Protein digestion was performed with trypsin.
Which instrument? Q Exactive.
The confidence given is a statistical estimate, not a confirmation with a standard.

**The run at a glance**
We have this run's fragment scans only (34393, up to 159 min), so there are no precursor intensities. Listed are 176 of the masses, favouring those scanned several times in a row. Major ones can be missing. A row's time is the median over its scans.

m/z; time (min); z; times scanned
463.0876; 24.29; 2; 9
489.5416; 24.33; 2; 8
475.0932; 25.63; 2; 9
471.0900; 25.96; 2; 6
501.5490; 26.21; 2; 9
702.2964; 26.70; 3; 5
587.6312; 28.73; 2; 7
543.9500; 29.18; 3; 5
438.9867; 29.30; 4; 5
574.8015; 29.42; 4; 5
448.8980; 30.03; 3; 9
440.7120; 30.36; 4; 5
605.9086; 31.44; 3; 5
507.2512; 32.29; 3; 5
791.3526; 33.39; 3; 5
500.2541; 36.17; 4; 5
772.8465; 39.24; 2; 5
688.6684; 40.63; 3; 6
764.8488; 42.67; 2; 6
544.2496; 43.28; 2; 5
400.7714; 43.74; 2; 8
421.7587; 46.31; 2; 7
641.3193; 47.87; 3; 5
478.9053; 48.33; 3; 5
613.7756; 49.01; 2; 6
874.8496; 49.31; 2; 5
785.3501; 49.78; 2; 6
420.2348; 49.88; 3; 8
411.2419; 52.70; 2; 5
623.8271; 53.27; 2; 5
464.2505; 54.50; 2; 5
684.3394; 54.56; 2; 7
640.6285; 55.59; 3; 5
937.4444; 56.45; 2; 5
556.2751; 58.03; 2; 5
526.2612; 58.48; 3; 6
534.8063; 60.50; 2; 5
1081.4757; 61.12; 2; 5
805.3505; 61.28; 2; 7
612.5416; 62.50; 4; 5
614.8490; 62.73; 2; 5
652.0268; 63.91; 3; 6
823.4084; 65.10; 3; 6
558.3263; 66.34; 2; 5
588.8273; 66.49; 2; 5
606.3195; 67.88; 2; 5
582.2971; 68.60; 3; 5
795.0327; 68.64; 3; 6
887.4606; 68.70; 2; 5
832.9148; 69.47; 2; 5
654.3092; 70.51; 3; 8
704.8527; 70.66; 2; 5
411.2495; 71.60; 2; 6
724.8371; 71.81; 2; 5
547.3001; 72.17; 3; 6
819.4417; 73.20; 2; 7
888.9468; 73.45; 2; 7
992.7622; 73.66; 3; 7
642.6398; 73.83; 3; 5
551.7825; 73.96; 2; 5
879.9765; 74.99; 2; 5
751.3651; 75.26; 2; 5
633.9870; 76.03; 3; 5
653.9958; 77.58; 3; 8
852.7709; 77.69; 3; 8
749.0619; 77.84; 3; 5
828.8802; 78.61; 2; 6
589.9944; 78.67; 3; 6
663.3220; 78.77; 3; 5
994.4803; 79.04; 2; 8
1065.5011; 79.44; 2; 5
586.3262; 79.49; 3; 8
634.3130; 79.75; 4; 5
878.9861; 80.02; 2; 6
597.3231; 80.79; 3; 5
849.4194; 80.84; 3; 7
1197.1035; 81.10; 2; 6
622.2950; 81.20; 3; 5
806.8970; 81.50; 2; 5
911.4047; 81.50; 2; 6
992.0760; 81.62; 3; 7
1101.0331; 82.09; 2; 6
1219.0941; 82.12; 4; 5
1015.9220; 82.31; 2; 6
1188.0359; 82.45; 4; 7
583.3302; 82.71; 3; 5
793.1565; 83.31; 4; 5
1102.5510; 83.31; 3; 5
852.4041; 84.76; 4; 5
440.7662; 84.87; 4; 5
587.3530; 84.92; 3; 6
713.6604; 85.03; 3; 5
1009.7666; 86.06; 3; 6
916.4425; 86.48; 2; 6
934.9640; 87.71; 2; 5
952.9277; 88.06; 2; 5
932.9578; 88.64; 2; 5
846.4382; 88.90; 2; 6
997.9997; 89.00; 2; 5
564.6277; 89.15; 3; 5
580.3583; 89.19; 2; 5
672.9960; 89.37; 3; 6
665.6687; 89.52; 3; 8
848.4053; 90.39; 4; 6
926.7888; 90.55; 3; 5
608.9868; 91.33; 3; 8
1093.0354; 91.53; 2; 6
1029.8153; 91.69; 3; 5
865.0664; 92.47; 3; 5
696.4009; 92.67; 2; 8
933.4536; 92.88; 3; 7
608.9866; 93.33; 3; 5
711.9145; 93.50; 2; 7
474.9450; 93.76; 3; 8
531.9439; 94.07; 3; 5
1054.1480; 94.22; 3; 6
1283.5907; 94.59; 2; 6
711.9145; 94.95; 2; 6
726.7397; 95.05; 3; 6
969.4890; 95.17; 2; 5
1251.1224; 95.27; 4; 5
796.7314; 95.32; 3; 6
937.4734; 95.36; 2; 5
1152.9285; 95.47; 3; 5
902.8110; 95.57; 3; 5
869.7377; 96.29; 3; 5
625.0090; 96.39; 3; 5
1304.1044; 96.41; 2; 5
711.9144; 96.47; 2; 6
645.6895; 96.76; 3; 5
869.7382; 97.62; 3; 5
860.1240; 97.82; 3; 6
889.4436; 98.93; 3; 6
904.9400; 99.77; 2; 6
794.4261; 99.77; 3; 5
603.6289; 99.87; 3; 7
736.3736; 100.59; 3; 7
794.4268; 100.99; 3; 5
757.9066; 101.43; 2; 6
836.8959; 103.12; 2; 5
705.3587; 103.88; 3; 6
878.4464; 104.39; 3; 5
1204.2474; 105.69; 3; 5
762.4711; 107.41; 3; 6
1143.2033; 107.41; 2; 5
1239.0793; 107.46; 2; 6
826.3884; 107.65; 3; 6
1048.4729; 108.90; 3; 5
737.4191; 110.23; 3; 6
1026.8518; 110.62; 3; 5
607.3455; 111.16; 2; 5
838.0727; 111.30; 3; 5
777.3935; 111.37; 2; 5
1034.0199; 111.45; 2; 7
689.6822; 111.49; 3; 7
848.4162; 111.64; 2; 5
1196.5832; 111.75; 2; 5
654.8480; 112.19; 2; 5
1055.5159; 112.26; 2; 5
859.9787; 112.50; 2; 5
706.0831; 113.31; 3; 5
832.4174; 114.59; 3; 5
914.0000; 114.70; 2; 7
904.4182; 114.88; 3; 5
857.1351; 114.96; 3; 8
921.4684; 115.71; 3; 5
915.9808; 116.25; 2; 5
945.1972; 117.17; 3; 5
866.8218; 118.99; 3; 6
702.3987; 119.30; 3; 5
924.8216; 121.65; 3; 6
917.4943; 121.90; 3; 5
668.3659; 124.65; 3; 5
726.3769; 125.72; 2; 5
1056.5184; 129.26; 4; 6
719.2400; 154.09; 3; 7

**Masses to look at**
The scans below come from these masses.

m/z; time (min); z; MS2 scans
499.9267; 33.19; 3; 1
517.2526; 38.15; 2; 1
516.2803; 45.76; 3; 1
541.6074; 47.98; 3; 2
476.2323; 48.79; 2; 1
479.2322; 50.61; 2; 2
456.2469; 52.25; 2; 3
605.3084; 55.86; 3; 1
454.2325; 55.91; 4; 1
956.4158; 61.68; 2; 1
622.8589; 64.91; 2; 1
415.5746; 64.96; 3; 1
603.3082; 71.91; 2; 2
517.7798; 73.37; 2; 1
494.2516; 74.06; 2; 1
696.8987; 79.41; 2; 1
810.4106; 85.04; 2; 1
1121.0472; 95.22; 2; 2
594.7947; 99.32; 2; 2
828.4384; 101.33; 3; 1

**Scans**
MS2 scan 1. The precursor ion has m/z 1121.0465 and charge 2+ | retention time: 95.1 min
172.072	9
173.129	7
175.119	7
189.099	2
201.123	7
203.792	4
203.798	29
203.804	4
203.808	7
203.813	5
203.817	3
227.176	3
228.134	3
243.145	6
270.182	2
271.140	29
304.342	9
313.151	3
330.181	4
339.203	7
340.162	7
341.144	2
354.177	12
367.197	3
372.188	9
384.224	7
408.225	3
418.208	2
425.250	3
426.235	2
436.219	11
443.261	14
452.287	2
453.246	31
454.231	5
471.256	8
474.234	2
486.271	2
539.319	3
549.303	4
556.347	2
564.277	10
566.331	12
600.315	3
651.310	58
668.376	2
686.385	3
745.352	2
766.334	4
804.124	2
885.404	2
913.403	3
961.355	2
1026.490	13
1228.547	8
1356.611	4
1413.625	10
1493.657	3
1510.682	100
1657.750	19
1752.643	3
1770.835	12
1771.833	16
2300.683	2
Assignment: SINGVLFPGGASDLFDSPYER
ID confidence: 0.99
Peaks accounted for: 1510.682 = y14 | 651.310 = y5 | 453.246 = b5-H2O | 271.140 = int NGV | 1657.750 = y15 | 1771.833 = y16 M+1 | 443.261 = a5 | 1026.490 = y8 | 1770.835 = y16 | 566.331 = b6-H2O | 354.177 = b4-H2O | 564.277 = y4 | 1413.625 = y13 | 172.072 = int NG | 372.188 = b4 | 471.256 = b5 | 1228.547 = y10 | 201.123 = b2 | 173.129 = a2 | 175.119 = y1 | 384.224 = int INGV | 454.231 = b5-NH3 | 1356.611 = y12 | 766.334 = y6 | 228.134 = int IN | 1493.657 = y14-NH3 | 913.403 = y7 | 270.182 = int GVL

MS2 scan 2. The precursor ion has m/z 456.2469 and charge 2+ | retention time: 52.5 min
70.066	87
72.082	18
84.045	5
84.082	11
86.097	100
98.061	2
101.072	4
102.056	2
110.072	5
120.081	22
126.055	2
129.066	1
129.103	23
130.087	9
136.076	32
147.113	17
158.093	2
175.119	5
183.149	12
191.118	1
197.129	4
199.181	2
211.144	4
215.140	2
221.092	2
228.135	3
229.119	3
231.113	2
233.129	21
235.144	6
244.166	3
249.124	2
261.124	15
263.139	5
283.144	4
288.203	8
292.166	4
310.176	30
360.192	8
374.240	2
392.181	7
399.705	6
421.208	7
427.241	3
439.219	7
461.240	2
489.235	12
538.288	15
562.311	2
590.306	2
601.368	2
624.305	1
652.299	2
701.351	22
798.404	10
Assignment: LPYVEYK
ID confidence: 0.99
Peaks accounted for: 86.097 = L/I immonium | 70.066 = P immonium | 136.076 = Y immonium | 310.176 = y2 | 129.103 = y1-H2O | 701.351 = y5 | 233.129 = int PY-CO | 72.082 = V immonium | 147.113 = y1 | 261.124 = int PY | 538.288 = y4 | 183.149 = a2 | 489.235 = int PYVE | 84.082 = K-NH3 immonium | 798.404 = y6 | 130.087 = y1-NH3 | 360.192 = int PYV | 439.219 = y3 | 421.208 = y3-H2O | 392.181 = int YVE | 399.705 = y6²⁺ | 235.144 = int YV-CO | 263.139 = int YV | 84.045 = E-H2O immonium | 211.144 = b2 | 292.166 = y2-H2O | 229.119 = int VE | 102.056 = E immonium | 652.299 = int PYVEY

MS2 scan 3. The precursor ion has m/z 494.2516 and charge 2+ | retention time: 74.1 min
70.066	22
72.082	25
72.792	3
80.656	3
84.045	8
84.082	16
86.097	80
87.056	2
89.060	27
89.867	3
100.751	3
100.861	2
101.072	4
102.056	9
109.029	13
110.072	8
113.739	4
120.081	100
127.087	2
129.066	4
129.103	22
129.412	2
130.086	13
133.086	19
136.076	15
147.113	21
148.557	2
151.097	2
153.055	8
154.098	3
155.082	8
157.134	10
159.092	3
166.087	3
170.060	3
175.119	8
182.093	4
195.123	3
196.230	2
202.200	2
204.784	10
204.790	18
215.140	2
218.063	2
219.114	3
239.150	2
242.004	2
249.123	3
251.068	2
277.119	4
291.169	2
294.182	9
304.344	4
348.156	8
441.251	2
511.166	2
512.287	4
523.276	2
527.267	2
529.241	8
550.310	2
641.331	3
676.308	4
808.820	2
Assignment: QAFEAFFK
ID confidence: 0.90
Peaks accounted for: 120.081 = F immonium | 129.103 = y1-H2O | 147.113 = y1 | 84.082 = K-NH3 immonium | 130.086 = y1-NH3 | 294.182 = y2 | 102.056 = E immonium | 348.156 = int AFE | 84.045 = E-H2O immonium | 529.241 = b5-H2O | 512.287 = y4 | 676.308 = b6-H2O | 182.093 = b2-H2O | 101.072 = a1 | 641.331 = y5 | 441.251 = y3

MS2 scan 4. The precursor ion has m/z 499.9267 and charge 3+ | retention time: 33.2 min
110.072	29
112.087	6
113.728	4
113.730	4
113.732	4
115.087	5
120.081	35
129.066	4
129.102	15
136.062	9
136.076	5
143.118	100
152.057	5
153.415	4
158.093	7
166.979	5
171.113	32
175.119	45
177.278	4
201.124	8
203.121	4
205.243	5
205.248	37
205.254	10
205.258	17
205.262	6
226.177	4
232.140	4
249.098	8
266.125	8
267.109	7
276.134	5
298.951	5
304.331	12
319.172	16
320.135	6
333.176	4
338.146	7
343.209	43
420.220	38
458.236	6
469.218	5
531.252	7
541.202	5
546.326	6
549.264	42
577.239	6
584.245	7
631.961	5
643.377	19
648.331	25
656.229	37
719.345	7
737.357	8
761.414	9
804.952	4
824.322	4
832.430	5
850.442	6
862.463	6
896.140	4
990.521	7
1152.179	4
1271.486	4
Assignment: AVAEHQTLVETSGR
ID confidence: 0.99
Peaks accounted for: 143.118 = a2 | 175.119 = y1 | 549.264 = y5 | 420.220 = y4 | 171.113 = b2 | 110.072 = H immonium | 648.331 = y6 | 319.172 = y3 | 761.414 = y7 | 266.125 = int HQ | 249.098 = int EH-H2O | 737.357 = b7 | 158.093 = y1-NH3 | 267.109 = int EH | 531.252 = y5-H2O | 338.146 = int AEH | 719.345 = b7-H2O | 990.521 = y9 | 320.135 = int AEH-H2O | 862.463 = y8 | 850.442 = b8 | 112.087 = R-NH3 immonium | 832.430 = b8-H2O | 232.140 = y2

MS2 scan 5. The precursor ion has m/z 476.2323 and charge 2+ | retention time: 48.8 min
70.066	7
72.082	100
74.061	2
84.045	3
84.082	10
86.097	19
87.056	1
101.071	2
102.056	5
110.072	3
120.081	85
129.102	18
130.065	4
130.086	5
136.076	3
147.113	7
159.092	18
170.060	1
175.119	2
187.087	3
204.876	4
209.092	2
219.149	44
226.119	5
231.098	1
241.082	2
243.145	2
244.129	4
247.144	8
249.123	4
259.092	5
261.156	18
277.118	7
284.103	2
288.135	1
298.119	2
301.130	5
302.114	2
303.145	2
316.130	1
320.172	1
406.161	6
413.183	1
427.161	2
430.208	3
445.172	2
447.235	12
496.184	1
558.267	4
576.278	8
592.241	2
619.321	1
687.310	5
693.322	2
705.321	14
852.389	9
Assignment: VFEEWNK
ID confidence: 0.99
Peaks accounted for: 72.082 = V immonium | 120.081 = F immonium | 219.149 = a2 | 129.102 = y1-H2O | 261.156 = y2 | 159.092 = W immonium | 705.321 = y5 | 447.235 = y3 | 84.082 = K-NH3 immonium | 852.389 = y6 | 247.144 = b2 | 576.278 = y4 | 147.113 = y1 | 277.118 = int FE | 406.161 = int FEE | 130.086 = y1-NH3 | 259.092 = int EE | 301.130 = int WN | 102.056 = E immonium | 687.310 = y5-H2O | 244.129 = y2-NH3 | 558.267 = y4-H2O | 249.123 = int FE-CO | 84.045 = E-H2O immonium | 430.208 = y3-NH3 | 427.161 = int EEW-H2O | 298.119 = int EW-H2O | 241.082 = int EE-H2O | 243.145 = y2-H2O | 445.172 = int EEW | 592.241 = int FEEW | 87.056 = N immonium | 316.130 = int EW | 231.098 = int EE-CO | 288.135 = int EW-CO

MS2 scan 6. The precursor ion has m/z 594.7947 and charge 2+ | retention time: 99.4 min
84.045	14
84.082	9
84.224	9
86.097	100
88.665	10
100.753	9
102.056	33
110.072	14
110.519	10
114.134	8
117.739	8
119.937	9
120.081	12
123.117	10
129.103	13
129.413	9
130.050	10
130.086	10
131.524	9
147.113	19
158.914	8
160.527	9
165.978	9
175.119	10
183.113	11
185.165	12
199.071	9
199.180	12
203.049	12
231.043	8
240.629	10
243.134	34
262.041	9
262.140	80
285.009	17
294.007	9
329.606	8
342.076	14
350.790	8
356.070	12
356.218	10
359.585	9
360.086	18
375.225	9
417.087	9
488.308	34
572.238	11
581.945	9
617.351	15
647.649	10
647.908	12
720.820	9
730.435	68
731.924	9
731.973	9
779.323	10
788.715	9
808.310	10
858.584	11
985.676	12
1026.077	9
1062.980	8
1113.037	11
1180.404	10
Assignment: C[Pyro-carbamidomethyl]SEVLELIDK
ID confidence: 0.75
Also possible: something unlisted (prob. 0.25)
Peaks accounted for: 86.097 = L/I immonium | 262.140 = y2 | 730.435 = y6 | 488.308 = y4 | 243.134 = int LE | 102.056 = E immonium | 147.113 = y1 | 360.086 = b3 | 617.351 = y5 | 84.045 = E-H2O immonium | 342.076 = b3-H2O | 129.103 = y1-H2O | 203.049 = a2 | 572.238 = b5 | 130.086 = y1-NH3 | 356.218 = int LEL | 375.225 = y3 | 84.082 = K-NH3 immonium | 231.043 = b2

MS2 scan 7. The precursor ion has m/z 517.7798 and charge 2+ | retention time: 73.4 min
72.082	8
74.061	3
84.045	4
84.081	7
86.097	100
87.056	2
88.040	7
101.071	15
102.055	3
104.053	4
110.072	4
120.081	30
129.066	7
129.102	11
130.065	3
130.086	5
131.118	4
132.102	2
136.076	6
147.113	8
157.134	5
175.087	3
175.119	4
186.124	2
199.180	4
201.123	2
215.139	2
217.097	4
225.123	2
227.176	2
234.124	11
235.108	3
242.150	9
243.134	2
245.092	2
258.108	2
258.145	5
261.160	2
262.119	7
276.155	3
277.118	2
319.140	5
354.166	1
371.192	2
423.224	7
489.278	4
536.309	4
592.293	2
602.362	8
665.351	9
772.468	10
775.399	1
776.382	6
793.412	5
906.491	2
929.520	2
Assignment: GALQELFEK
ID confidence: 0.99
Peaks accounted for: 86.097 = L/I immonium | 120.081 = F immonium | 101.071 = a2 | 129.102 = y1-H2O | 665.351 = y5 | 242.150 = b3 | 147.113 = y1 | 129.066 = b2 | 423.224 = y3 | 84.081 = K-NH3 immonium | 776.382 = y6-NH3 | 130.086 = y1-NH3 | 793.412 = y6 | 258.145 = y2-H2O | 536.309 = y4 | 84.045 = E-H2O immonium | 276.155 = y2 | 102.055 = E immonium | 258.108 = int QE | 243.134 = int EL | 215.139 = int EL-CO | 371.192 = int LQE | 225.123 = int EL-H2O | 906.491 = y7 | 277.118 = int FE | 261.160 = int LF | 775.399 = y6-H2O

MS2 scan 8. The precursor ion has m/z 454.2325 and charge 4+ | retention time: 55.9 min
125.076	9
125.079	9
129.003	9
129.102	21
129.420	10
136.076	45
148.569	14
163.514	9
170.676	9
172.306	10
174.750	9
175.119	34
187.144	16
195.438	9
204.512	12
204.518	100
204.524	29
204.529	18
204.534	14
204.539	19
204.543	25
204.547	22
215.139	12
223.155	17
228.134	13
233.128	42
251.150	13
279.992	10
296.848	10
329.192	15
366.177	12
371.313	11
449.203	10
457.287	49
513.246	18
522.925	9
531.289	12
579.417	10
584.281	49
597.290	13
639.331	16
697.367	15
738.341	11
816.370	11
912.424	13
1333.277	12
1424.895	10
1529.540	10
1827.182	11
Assignment: HIDFALNSPYGGGRPGR
ID confidence: 0.90
Peaks accounted for: 584.281 = b5 | 136.076 = Y immonium | 175.119 = y1 | 513.246 = b4 | 223.155 = a2 | 639.331 = y7-NH3 | 697.367 = b6 | 329.192 = y3 | 251.150 = b2 | 366.177 = b3

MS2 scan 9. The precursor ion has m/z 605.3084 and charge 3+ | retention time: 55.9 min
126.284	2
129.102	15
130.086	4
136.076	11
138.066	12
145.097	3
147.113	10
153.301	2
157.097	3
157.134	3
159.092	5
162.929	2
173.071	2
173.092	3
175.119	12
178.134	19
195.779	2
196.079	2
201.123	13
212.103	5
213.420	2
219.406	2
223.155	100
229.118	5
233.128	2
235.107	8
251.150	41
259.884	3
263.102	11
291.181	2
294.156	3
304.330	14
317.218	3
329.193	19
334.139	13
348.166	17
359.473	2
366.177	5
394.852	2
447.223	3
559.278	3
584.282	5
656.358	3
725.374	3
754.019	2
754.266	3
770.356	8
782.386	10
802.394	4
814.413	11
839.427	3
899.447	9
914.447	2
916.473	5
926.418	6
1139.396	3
The same neutral mass as scan 8, in a different charge state and at about the same time. The peaks in common include scan 8's b2, b3, b5, y1 and y3.
Assignment: HIDFALNSPYGGGRPGR
ID confidence: 0.99
Peaks accounted for: 223.155 = a2 | 251.150 = b2 | 329.193 = y3 | 348.166 = b3-H2O | 334.139 = int DFA | 201.123 = int ID-CO | 175.119 = y1 | 136.076 = Y immonium | 263.102 = int DF | 782.386 = y15²⁺ | 899.447 = y9-NH3 | 235.107 = int DF-CO | 366.177 = b3 | 584.282 = b5 | 916.473 = y9 | 229.118 = int ID | 802.394 = y8-NH3 | 656.358 = y7 | 559.278 = y11²⁺ | 447.223 = int IDFA

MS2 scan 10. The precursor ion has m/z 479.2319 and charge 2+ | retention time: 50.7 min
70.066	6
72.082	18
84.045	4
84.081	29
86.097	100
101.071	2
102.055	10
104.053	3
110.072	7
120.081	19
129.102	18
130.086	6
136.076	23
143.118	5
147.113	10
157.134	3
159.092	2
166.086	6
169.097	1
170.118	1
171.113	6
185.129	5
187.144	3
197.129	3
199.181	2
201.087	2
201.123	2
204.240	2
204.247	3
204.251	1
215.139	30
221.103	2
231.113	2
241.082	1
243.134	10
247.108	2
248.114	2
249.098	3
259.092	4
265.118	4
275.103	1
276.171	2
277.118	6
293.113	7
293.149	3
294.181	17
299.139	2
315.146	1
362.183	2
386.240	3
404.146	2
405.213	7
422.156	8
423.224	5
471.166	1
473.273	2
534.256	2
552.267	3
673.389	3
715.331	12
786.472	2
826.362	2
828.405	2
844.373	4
Assignment: LEYEEFK
ID confidence: 0.98
Peaks accounted for: 86.097 = L/I immonium | 215.139 = a2 | 84.081 = K-NH3 immonium | 136.076 = Y immonium | 120.081 = F immonium | 129.102 = y1-H2O | 294.181 = y2 | 715.331 = y5 | 147.113 = y1 | 102.055 = E immonium | 243.134 = b2 | 422.156 = int EYE | 293.113 = int EY | 405.213 = y3-H2O | 277.118 = int EF | 130.086 = y1-NH3 | 423.224 = y3 | 844.373 = y6 | 265.118 = int EY-CO | 84.045 = E-H2O immonium | 259.092 = int EE | 552.267 = y4 | 276.171 = y2-H2O | 534.256 = y4-H2O | 826.362 = y6-H2O | 404.146 = int EYE-H2O | 275.103 = int EY-H2O | 241.082 = int EE-H2O

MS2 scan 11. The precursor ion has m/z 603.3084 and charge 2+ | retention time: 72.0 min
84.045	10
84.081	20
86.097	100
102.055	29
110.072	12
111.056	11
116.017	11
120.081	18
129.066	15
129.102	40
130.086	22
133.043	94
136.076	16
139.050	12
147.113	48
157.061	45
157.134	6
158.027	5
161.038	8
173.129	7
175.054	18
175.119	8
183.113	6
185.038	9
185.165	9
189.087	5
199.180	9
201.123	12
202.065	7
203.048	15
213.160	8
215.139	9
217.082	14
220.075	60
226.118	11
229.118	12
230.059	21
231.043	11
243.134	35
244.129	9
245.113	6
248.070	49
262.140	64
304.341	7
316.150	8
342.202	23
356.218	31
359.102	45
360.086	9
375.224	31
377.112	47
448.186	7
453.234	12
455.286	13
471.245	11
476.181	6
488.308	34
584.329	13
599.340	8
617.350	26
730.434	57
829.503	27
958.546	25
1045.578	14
Assignment: C[Carbamidomethyl]SEVLELIDK
ID confidence: 0.99
Peaks accounted for: 86.097 = L/I immonium | 133.043 = a1 | 262.140 = y2 | 220.075 = a2 | 730.434 = y6 | 248.070 = b2 | 147.113 = y1 | 377.112 = b3 | 359.102 = b3-H2O | 129.102 = y1-H2O | 243.134 = int LE | 488.308 = y4 | 375.224 = y3 | 356.218 = int LEL | 102.055 = E immonium | 829.503 = y7 | 617.350 = y5 | 958.546 = y8 | 342.202 = int EVL | 130.086 = y1-NH3 | 230.059 = b2-H2O | 84.081 = K-NH3 immonium | 1045.578 = y9 | 217.082 = int SE | 455.286 = int VLEL | 229.118 = int EV | 201.123 = int EV-CO | 471.245 = int EVLE | 84.045 = E-H2O immonium | 244.129 = y2-H2O | 185.165 = int VL-CO | 215.139 = int LE-CO | 316.150 = int SEV | 599.340 = y5-H2O | 213.160 = int VL | 448.186 = a4 | 245.113 = y2-NH3 | 476.181 = b4 | 189.087 = int SE-CO

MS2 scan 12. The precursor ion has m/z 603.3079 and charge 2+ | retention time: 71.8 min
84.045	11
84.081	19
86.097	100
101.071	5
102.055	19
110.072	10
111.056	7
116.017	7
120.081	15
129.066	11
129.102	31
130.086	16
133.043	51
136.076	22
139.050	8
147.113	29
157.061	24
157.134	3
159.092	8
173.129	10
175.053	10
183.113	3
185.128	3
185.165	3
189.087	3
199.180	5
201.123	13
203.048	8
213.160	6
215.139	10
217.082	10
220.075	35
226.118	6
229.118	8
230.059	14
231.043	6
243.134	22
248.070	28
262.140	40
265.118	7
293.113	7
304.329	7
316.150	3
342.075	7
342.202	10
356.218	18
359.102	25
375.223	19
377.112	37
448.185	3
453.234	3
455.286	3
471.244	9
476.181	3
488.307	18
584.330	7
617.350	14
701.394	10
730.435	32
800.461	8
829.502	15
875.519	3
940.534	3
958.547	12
The same precursor as scan 11 and at about the same time. The peaks in common include that scan's y1, y2, y3, y4, y5, y6, y7 and y8.
Assignment: C[Carbamidomethyl]SEVLELIDK
ID confidence: 0.99
Peaks accounted for: 86.097 = L/I immonium | 133.043 = a1 | 262.140 = y2 | 377.112 = b3 | 220.075 = a2 | 730.435 = y6 | 129.102 = y1-H2O | 147.113 = y1 | 248.070 = b2 | 359.102 = b3-H2O | 243.134 = int LE | 84.081 = K-NH3 immonium | 375.223 = y3 | 102.055 = E immonium | 488.307 = y4 | 356.218 = int LEL | 130.086 = y1-NH3 | 829.502 = y7 | 617.350 = y5 | 230.059 = b2-H2O | 201.123 = int EV-CO | 958.547 = y8 | 84.045 = E-H2O immonium | 217.082 = int SE | 342.202 = int EVL | 215.139 = int LE-CO | 471.244 = int EVLE | 229.118 = int EV | 213.160 = int VL | 185.165 = int VL-CO | 189.087 = int SE-CO | 455.286 = int VLEL | 476.181 = b4 | 448.185 = a4 | 940.534 = y8-H2O | 316.150 = int SEV

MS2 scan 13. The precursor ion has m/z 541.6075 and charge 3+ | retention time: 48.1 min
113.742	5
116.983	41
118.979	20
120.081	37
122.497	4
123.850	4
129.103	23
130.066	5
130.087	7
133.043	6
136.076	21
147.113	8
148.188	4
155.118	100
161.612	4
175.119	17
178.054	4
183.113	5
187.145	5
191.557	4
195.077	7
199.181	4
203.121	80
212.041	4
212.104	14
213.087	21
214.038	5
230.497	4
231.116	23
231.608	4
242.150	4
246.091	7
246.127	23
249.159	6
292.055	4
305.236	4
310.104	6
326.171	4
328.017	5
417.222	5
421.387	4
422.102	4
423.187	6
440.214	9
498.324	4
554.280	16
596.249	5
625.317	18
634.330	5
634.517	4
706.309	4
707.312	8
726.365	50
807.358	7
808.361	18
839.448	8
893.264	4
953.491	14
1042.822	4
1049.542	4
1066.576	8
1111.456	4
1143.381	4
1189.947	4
Assignment: VMNPDLNITAHQNR
ID confidence: 0.99
Peaks accounted for: 203.121 = a2 | 726.365 = y6 | 231.116 = b2 | 625.317 = y5 | 175.119 = y1 | 554.280 = y4 | 953.491 = y8 | 440.214 = int NPDL | 1066.576 = y9 | 839.448 = y7 | 417.222 = y3 | 1049.542 = y9-NH3 | 326.171 = int PDL

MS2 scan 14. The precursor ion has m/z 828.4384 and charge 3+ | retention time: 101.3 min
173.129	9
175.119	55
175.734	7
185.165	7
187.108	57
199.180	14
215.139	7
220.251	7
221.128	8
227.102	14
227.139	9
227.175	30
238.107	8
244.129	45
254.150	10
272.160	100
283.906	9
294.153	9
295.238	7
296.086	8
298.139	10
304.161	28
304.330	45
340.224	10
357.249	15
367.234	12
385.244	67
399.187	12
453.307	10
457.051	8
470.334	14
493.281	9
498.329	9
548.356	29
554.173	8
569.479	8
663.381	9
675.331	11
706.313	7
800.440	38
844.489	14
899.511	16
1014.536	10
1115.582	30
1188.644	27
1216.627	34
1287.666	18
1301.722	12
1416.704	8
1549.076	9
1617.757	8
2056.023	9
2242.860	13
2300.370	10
Assignment: TGILLLNMGGPEATTDVHDFLLR
ID confidence: 0.99
Peaks accounted for: 272.160 = b3 | 385.244 = b4 | 175.119 = y1 | 800.440 = y6 | 1216.627 = y10 | 227.175 = int IL | 1115.582 = y9 | 548.356 = y4 | 1287.666 = y11 | 899.511 = y7 | 357.249 = a4 | 199.180 = int IL-CO | 227.102 = int PE | 470.334 = a5 | 367.234 = b4-H2O | 399.187 = int PEAT | 1014.536 = y8 | 298.139 = int PEA | 254.150 = b3-H2O | 663.381 = y5 | 498.329 = b5 | 1416.704 = y12

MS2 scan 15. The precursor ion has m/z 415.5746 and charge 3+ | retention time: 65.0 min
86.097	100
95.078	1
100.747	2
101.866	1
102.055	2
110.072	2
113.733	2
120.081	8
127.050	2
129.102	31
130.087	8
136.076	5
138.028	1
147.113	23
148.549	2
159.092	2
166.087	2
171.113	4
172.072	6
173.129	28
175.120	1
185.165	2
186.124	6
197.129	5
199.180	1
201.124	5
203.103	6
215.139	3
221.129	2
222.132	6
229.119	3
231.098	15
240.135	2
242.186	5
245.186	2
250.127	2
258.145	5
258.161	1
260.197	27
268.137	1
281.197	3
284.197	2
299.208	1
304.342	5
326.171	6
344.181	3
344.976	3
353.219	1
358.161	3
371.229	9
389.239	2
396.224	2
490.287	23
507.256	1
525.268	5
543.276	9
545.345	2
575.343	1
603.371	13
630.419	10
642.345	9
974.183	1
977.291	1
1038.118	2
Assignment: GKLDEVITELK
ID confidence: 0.99
Peaks accounted for: 86.097 = L/I immonium | 129.102 = y1-H2O | 260.197 = y2 | 147.113 = y1 | 490.287 = y4 | 231.098 = int TE | 603.371 = y5 | 371.229 = y3-H2O | 543.276 = b5 | 642.345 = b6 | 130.087 = y1-NH3 | 326.171 = int ITE-H2O | 203.103 = int TE-CO | 186.124 = b2 | 201.124 = int LD-CO | 197.129 = int IT-H2O | 525.268 = b5-H2O | 242.186 = y2-H2O | 215.139 = int IT | 358.161 = int LDE | 281.197 = b3-H2O | 229.119 = int LD | 344.181 = int ITE | 102.055 = E immonium | 396.224 = b4-H2O | 389.239 = y3 | 299.208 = b3

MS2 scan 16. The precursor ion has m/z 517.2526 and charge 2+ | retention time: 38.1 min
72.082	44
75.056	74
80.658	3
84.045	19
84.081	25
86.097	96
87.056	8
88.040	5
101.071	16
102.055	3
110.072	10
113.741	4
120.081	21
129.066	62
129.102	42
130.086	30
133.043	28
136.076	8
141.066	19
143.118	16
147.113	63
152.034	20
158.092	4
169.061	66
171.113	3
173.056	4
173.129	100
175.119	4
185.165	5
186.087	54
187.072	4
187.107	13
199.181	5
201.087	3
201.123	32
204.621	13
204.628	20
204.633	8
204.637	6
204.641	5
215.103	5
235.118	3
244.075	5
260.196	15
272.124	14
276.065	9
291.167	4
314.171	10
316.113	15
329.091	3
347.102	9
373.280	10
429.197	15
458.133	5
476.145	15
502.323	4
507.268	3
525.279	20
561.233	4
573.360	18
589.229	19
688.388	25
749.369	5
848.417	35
Assignment: GQC[Carbamidomethyl]DAELIK
ID confidence: 0.99
Peaks accounted for: 86.097 = L/I immonium | 169.061 = b2-NH3 | 147.113 = y1 | 186.087 = b2 | 129.102 = y1-H2O | 848.417 = y7 | 130.086 = y1-NH3 | 133.043 = C(cam) immonium | 84.081 = K-NH3 immonium | 688.388 = y6 | 84.045 = E-H2O immonium | 573.360 = y5 | 101.071 = Q immonium | 260.196 = y2 | 316.113 = int DAE | 476.145 = int C[Carbamidomethyl]DAE | 429.197 = int DAEL | 373.280 = y3 | 314.171 = int AEL | 347.102 = int C[Carbamidomethyl]DA | 88.040 = D immonium | 158.092 = a2 | 502.323 = y4 | 329.091 = b3-NH3 | 102.055 = E immonium

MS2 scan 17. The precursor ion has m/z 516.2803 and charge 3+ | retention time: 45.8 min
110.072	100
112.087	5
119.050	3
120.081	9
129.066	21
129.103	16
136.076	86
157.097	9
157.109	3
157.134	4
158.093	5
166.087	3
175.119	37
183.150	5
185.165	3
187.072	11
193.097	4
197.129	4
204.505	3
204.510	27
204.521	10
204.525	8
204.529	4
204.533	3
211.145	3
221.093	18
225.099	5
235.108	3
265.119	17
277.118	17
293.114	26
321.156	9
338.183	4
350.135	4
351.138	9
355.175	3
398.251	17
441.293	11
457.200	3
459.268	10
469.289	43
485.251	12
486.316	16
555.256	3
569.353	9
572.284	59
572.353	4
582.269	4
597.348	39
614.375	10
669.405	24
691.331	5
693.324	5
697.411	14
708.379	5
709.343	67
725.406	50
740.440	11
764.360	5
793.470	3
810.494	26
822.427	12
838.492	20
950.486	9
Assignment: RLAGAQQIHSFYR
ID confidence: 0.99
Peaks accounted for: 110.072 = H immonium | 136.076 = Y immonium | 709.343 = y5 | 572.284 = y4 | 725.406 = b7 | 469.289 = b5 | 597.348 = b6 | 175.119 = y1 | 810.494 = a8 | 129.066 = int AG | 838.492 = b8 | 398.251 = b4 | 697.411 = a7 | 822.427 = y6 | 485.251 = y3 | 441.293 = a5 | 120.081 = F immonium | 950.486 = y7 | 569.353 = a6 | 321.156 = y2-NH3 | 158.093 = y1-NH3 | 225.099 = int HS | 708.379 = b7-NH3 | 112.087 = R-NH3 immonium | 691.331 = y5-H2O | 338.183 = y2 | 157.109 = y1-H2O | 235.108 = int SF | 355.175 = y5²⁺ | 555.256 = y4-NH3

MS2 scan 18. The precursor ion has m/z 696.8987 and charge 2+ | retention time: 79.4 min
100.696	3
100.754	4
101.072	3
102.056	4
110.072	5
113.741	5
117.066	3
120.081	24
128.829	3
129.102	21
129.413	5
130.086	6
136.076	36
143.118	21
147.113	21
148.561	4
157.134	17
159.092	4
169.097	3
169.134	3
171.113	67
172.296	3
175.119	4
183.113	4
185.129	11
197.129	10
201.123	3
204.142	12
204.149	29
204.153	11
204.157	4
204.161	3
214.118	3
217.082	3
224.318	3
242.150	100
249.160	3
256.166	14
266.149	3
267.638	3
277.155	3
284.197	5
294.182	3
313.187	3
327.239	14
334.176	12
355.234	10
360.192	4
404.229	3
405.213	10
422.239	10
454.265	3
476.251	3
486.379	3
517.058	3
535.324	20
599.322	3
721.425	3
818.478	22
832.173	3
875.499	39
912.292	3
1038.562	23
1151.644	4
Assignment: VAALYGPSVLQFK
ID confidence: 0.99
Peaks accounted for: 242.150 = b3 | 171.113 = b2 | 875.499 = y8 | 136.076 = Y immonium | 120.081 = F immonium | 1038.562 = y9 | 818.478 = y7 | 143.118 = a2 | 129.102 = y1-H2O | 147.113 = y1 | 535.324 = y4 | 157.134 = int AL-CO | 256.166 = int AAL | 327.239 = a4 | 334.176 = int LYG | 185.129 = int AL | 422.239 = y3 | 405.213 = y3-NH3 | 355.234 = b4 | 130.086 = y1-NH3 | 1151.644 = y10 | 101.072 = Q immonium | 721.425 = y6 | 404.229 = y3-H2O | 294.182 = y2 | 277.155 = y2-NH3

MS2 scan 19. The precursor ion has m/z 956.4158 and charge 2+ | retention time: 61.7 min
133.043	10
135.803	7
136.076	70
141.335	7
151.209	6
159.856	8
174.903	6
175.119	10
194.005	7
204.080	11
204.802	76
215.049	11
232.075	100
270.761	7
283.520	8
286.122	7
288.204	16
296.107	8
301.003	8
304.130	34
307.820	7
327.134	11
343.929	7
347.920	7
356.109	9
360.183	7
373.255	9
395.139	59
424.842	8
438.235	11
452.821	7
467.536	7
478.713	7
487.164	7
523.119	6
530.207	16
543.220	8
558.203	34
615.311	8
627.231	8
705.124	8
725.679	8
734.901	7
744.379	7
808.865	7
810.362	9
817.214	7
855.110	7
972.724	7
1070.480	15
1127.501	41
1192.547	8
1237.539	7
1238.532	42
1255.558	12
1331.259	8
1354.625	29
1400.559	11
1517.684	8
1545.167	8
Assignment: AC[Carbamidomethyl]YYVQGPYNEESGFK
ID confidence: 0.99
Peaks accounted for: 232.075 = b2 | 136.076 = Y immonium | 395.139 = b3 | 1238.532 = y11-NH3 | 1127.501 = y10 | 558.203 = b4 | 1354.625 = y12 | 530.207 = a4 | 1070.480 = y9 | 1255.558 = y11 | 204.080 = a2 | 327.134 = int YY | 438.235 = y4 | 133.043 = C(cam) immonium | 810.362 = y7 | 1517.684 = y13 | 487.164 = int C[Carbamidomethyl]YY | 1237.539 = y11-H2O

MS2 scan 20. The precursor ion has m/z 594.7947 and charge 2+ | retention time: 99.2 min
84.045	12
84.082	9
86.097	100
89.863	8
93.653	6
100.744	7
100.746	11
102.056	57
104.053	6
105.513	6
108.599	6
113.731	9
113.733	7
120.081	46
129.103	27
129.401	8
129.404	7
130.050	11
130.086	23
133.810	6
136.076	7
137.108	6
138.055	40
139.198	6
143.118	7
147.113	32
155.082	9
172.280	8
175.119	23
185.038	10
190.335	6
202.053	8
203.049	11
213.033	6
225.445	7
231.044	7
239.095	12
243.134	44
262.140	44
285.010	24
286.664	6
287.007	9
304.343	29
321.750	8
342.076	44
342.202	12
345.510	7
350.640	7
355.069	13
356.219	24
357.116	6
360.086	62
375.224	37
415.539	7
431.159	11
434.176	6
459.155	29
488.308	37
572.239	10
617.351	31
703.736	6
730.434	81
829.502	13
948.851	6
Relative to scan 12, this peptide measures about 17.03 Da lighter. The peaks in common include that scan's y1, y2, y3, y4, y5, y6 and y7. Moved by the same mass: that scan's b2 to 231.044, b3 to 360.086, b4 to 459.155.
Assignment: C[Pyro-carbamidomethyl]SEVLELIDK
ID confidence: 0.75
Also possible: something unlisted (prob. 0.25)
Peaks accounted for: 86.097 = L/I immonium | 730.434 = y6 | 360.086 = b3 | 102.056 = E immonium | 342.076 = b3-H2O | 243.134 = int LE | 262.140 = y2 | 488.308 = y4 | 375.224 = y3 | 147.113 = y1 | 617.351 = y5 | 459.155 = b4 | 129.103 = y1-H2O | 356.219 = int LEL | 130.086 = y1-NH3 | 829.502 = y7 | 84.045 = E-H2O immonium | 342.202 = int EVL | 203.049 = a2 | 431.159 = a4 | 572.239 = b5 | 84.082 = K-NH3 immonium | 231.044 = b2 | 213.033 = b2-H2O

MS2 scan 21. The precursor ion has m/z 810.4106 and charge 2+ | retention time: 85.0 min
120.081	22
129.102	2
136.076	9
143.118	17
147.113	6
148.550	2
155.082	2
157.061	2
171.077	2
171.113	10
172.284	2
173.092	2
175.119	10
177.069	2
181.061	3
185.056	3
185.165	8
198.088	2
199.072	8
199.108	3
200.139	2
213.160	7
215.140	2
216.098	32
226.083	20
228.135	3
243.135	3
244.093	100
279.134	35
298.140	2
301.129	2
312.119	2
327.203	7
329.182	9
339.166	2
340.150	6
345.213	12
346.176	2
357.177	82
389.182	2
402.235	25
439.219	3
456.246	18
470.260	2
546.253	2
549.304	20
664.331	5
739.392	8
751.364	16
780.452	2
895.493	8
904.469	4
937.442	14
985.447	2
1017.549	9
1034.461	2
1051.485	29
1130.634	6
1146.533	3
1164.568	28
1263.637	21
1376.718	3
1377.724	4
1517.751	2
Assignment: NEIVINWSDFGPTK
ID confidence: 0.99
Peaks accounted for: 244.093 = b2 | 357.177 = b3 | 216.098 = a2 | 1051.485 = y9 | 1164.568 = y10 | 402.235 = y4 | 120.081 = F immonium | 1263.637 = y11 | 549.304 = y5 | 226.083 = b2-H2O | 456.246 = b4 | 751.364 = y7 | 937.442 = y8 | 345.213 = y3 | 171.113 = int PT-CO | 329.182 = a3 | 185.165 = int IV-CO | 327.203 = y3-H2O | 213.160 = int IV | 340.150 = b3-NH3 | 147.113 = y1 | 664.331 = y6 | 1377.724 = y12 M+1 | 243.135 = int EI | 439.219 = b4-NH3 | 1376.718 = y12 | 228.135 = int IN | 199.108 = int PT | 1034.461 = y9-NH3 | 301.129 = int NW | 129.102 = y1-H2O | 339.166 = b3-H2O | 200.139 = int IN-CO | 155.082 = int GP | 215.140 = int EI-CO

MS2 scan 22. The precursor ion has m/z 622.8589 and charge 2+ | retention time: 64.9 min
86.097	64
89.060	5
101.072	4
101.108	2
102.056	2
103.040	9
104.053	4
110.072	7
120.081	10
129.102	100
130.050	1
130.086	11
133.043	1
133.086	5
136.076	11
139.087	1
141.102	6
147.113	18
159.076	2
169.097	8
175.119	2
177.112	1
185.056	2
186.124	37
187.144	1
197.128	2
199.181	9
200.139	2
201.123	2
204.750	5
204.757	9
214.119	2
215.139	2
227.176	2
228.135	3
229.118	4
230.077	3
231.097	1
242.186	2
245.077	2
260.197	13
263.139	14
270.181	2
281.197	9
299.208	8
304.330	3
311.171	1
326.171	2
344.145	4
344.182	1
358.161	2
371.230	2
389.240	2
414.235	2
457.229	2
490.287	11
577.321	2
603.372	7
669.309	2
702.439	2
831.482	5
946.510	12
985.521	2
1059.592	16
Same neutral mass as scan 15, at another charge and at about the same time. Recurring here: that scan's b2, b3, y1, y2, y3, y4 and y5.
Assignment: GKLDEVITELK
ID confidence: 0.99
Peaks accounted for: 129.102 = y1-H2O | 86.097 = L/I immonium | 186.124 = b2 | 147.113 = y1 | 1059.592 = y9 | 263.139 = b5-H2O²⁺ | 260.197 = y2 | 946.510 = y8 | 130.086 = y1-NH3 | 490.287 = y4 | 281.197 = b3-H2O | 299.208 = b3 | 169.097 = b2-NH3 | 603.372 = y5 | 831.482 = y7 | 344.145 = int DEV | 229.118 = int LD | 201.123 = int LD-CO | 358.161 = int LDE | 985.521 = b9 | 102.056 = E immonium | 197.128 = int IT-H2O | 457.229 = int LDEV | 371.230 = y3-H2O | 414.235 = b4 | 215.139 = int IT | 245.077 = int DE | 702.439 = y6 | 389.240 = y3 | 326.171 = int ITE-H2O | 101.108 = K immonium | 242.186 = y2-H2O | 344.182 = int ITE | 187.144 = int IT-CO | 231.097 = int TE

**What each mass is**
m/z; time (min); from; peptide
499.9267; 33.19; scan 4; AVAEHQTLVETSGR
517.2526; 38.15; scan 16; GQC[Carbamidomethyl]DAELIK
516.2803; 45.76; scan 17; RLAGAQQIHSFYR
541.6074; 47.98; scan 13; VMNPDLNITAHQNR
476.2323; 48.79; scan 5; VFEEWNK
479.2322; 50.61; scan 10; LEYEEFK
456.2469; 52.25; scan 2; LPYVEYK
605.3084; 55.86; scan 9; HIDFALNSPYGGGRPGR
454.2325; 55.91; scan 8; HIDFALNSPYGGGRPGR
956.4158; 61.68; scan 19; AC[Carbamidomethyl]YYVQGPYNEESGFK
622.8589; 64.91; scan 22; GKLDEVITELK
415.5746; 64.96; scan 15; GKLDEVITELK
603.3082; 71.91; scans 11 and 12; C[Carbamidomethyl]SEVLELIDK
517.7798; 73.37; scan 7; GALQELFEK
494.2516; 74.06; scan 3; QAFEAFFK
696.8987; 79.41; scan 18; VAALYGPSVLQFK
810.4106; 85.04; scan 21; NEIVINWSDFGPTK
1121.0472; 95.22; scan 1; SINGVLFPGGASDLFDSPYER
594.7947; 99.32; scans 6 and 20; C[Pyro-carbamidomethyl]SEVLELIDK (uncertain)
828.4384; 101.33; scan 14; TGILLLNMGGPEATTDVHDFLLR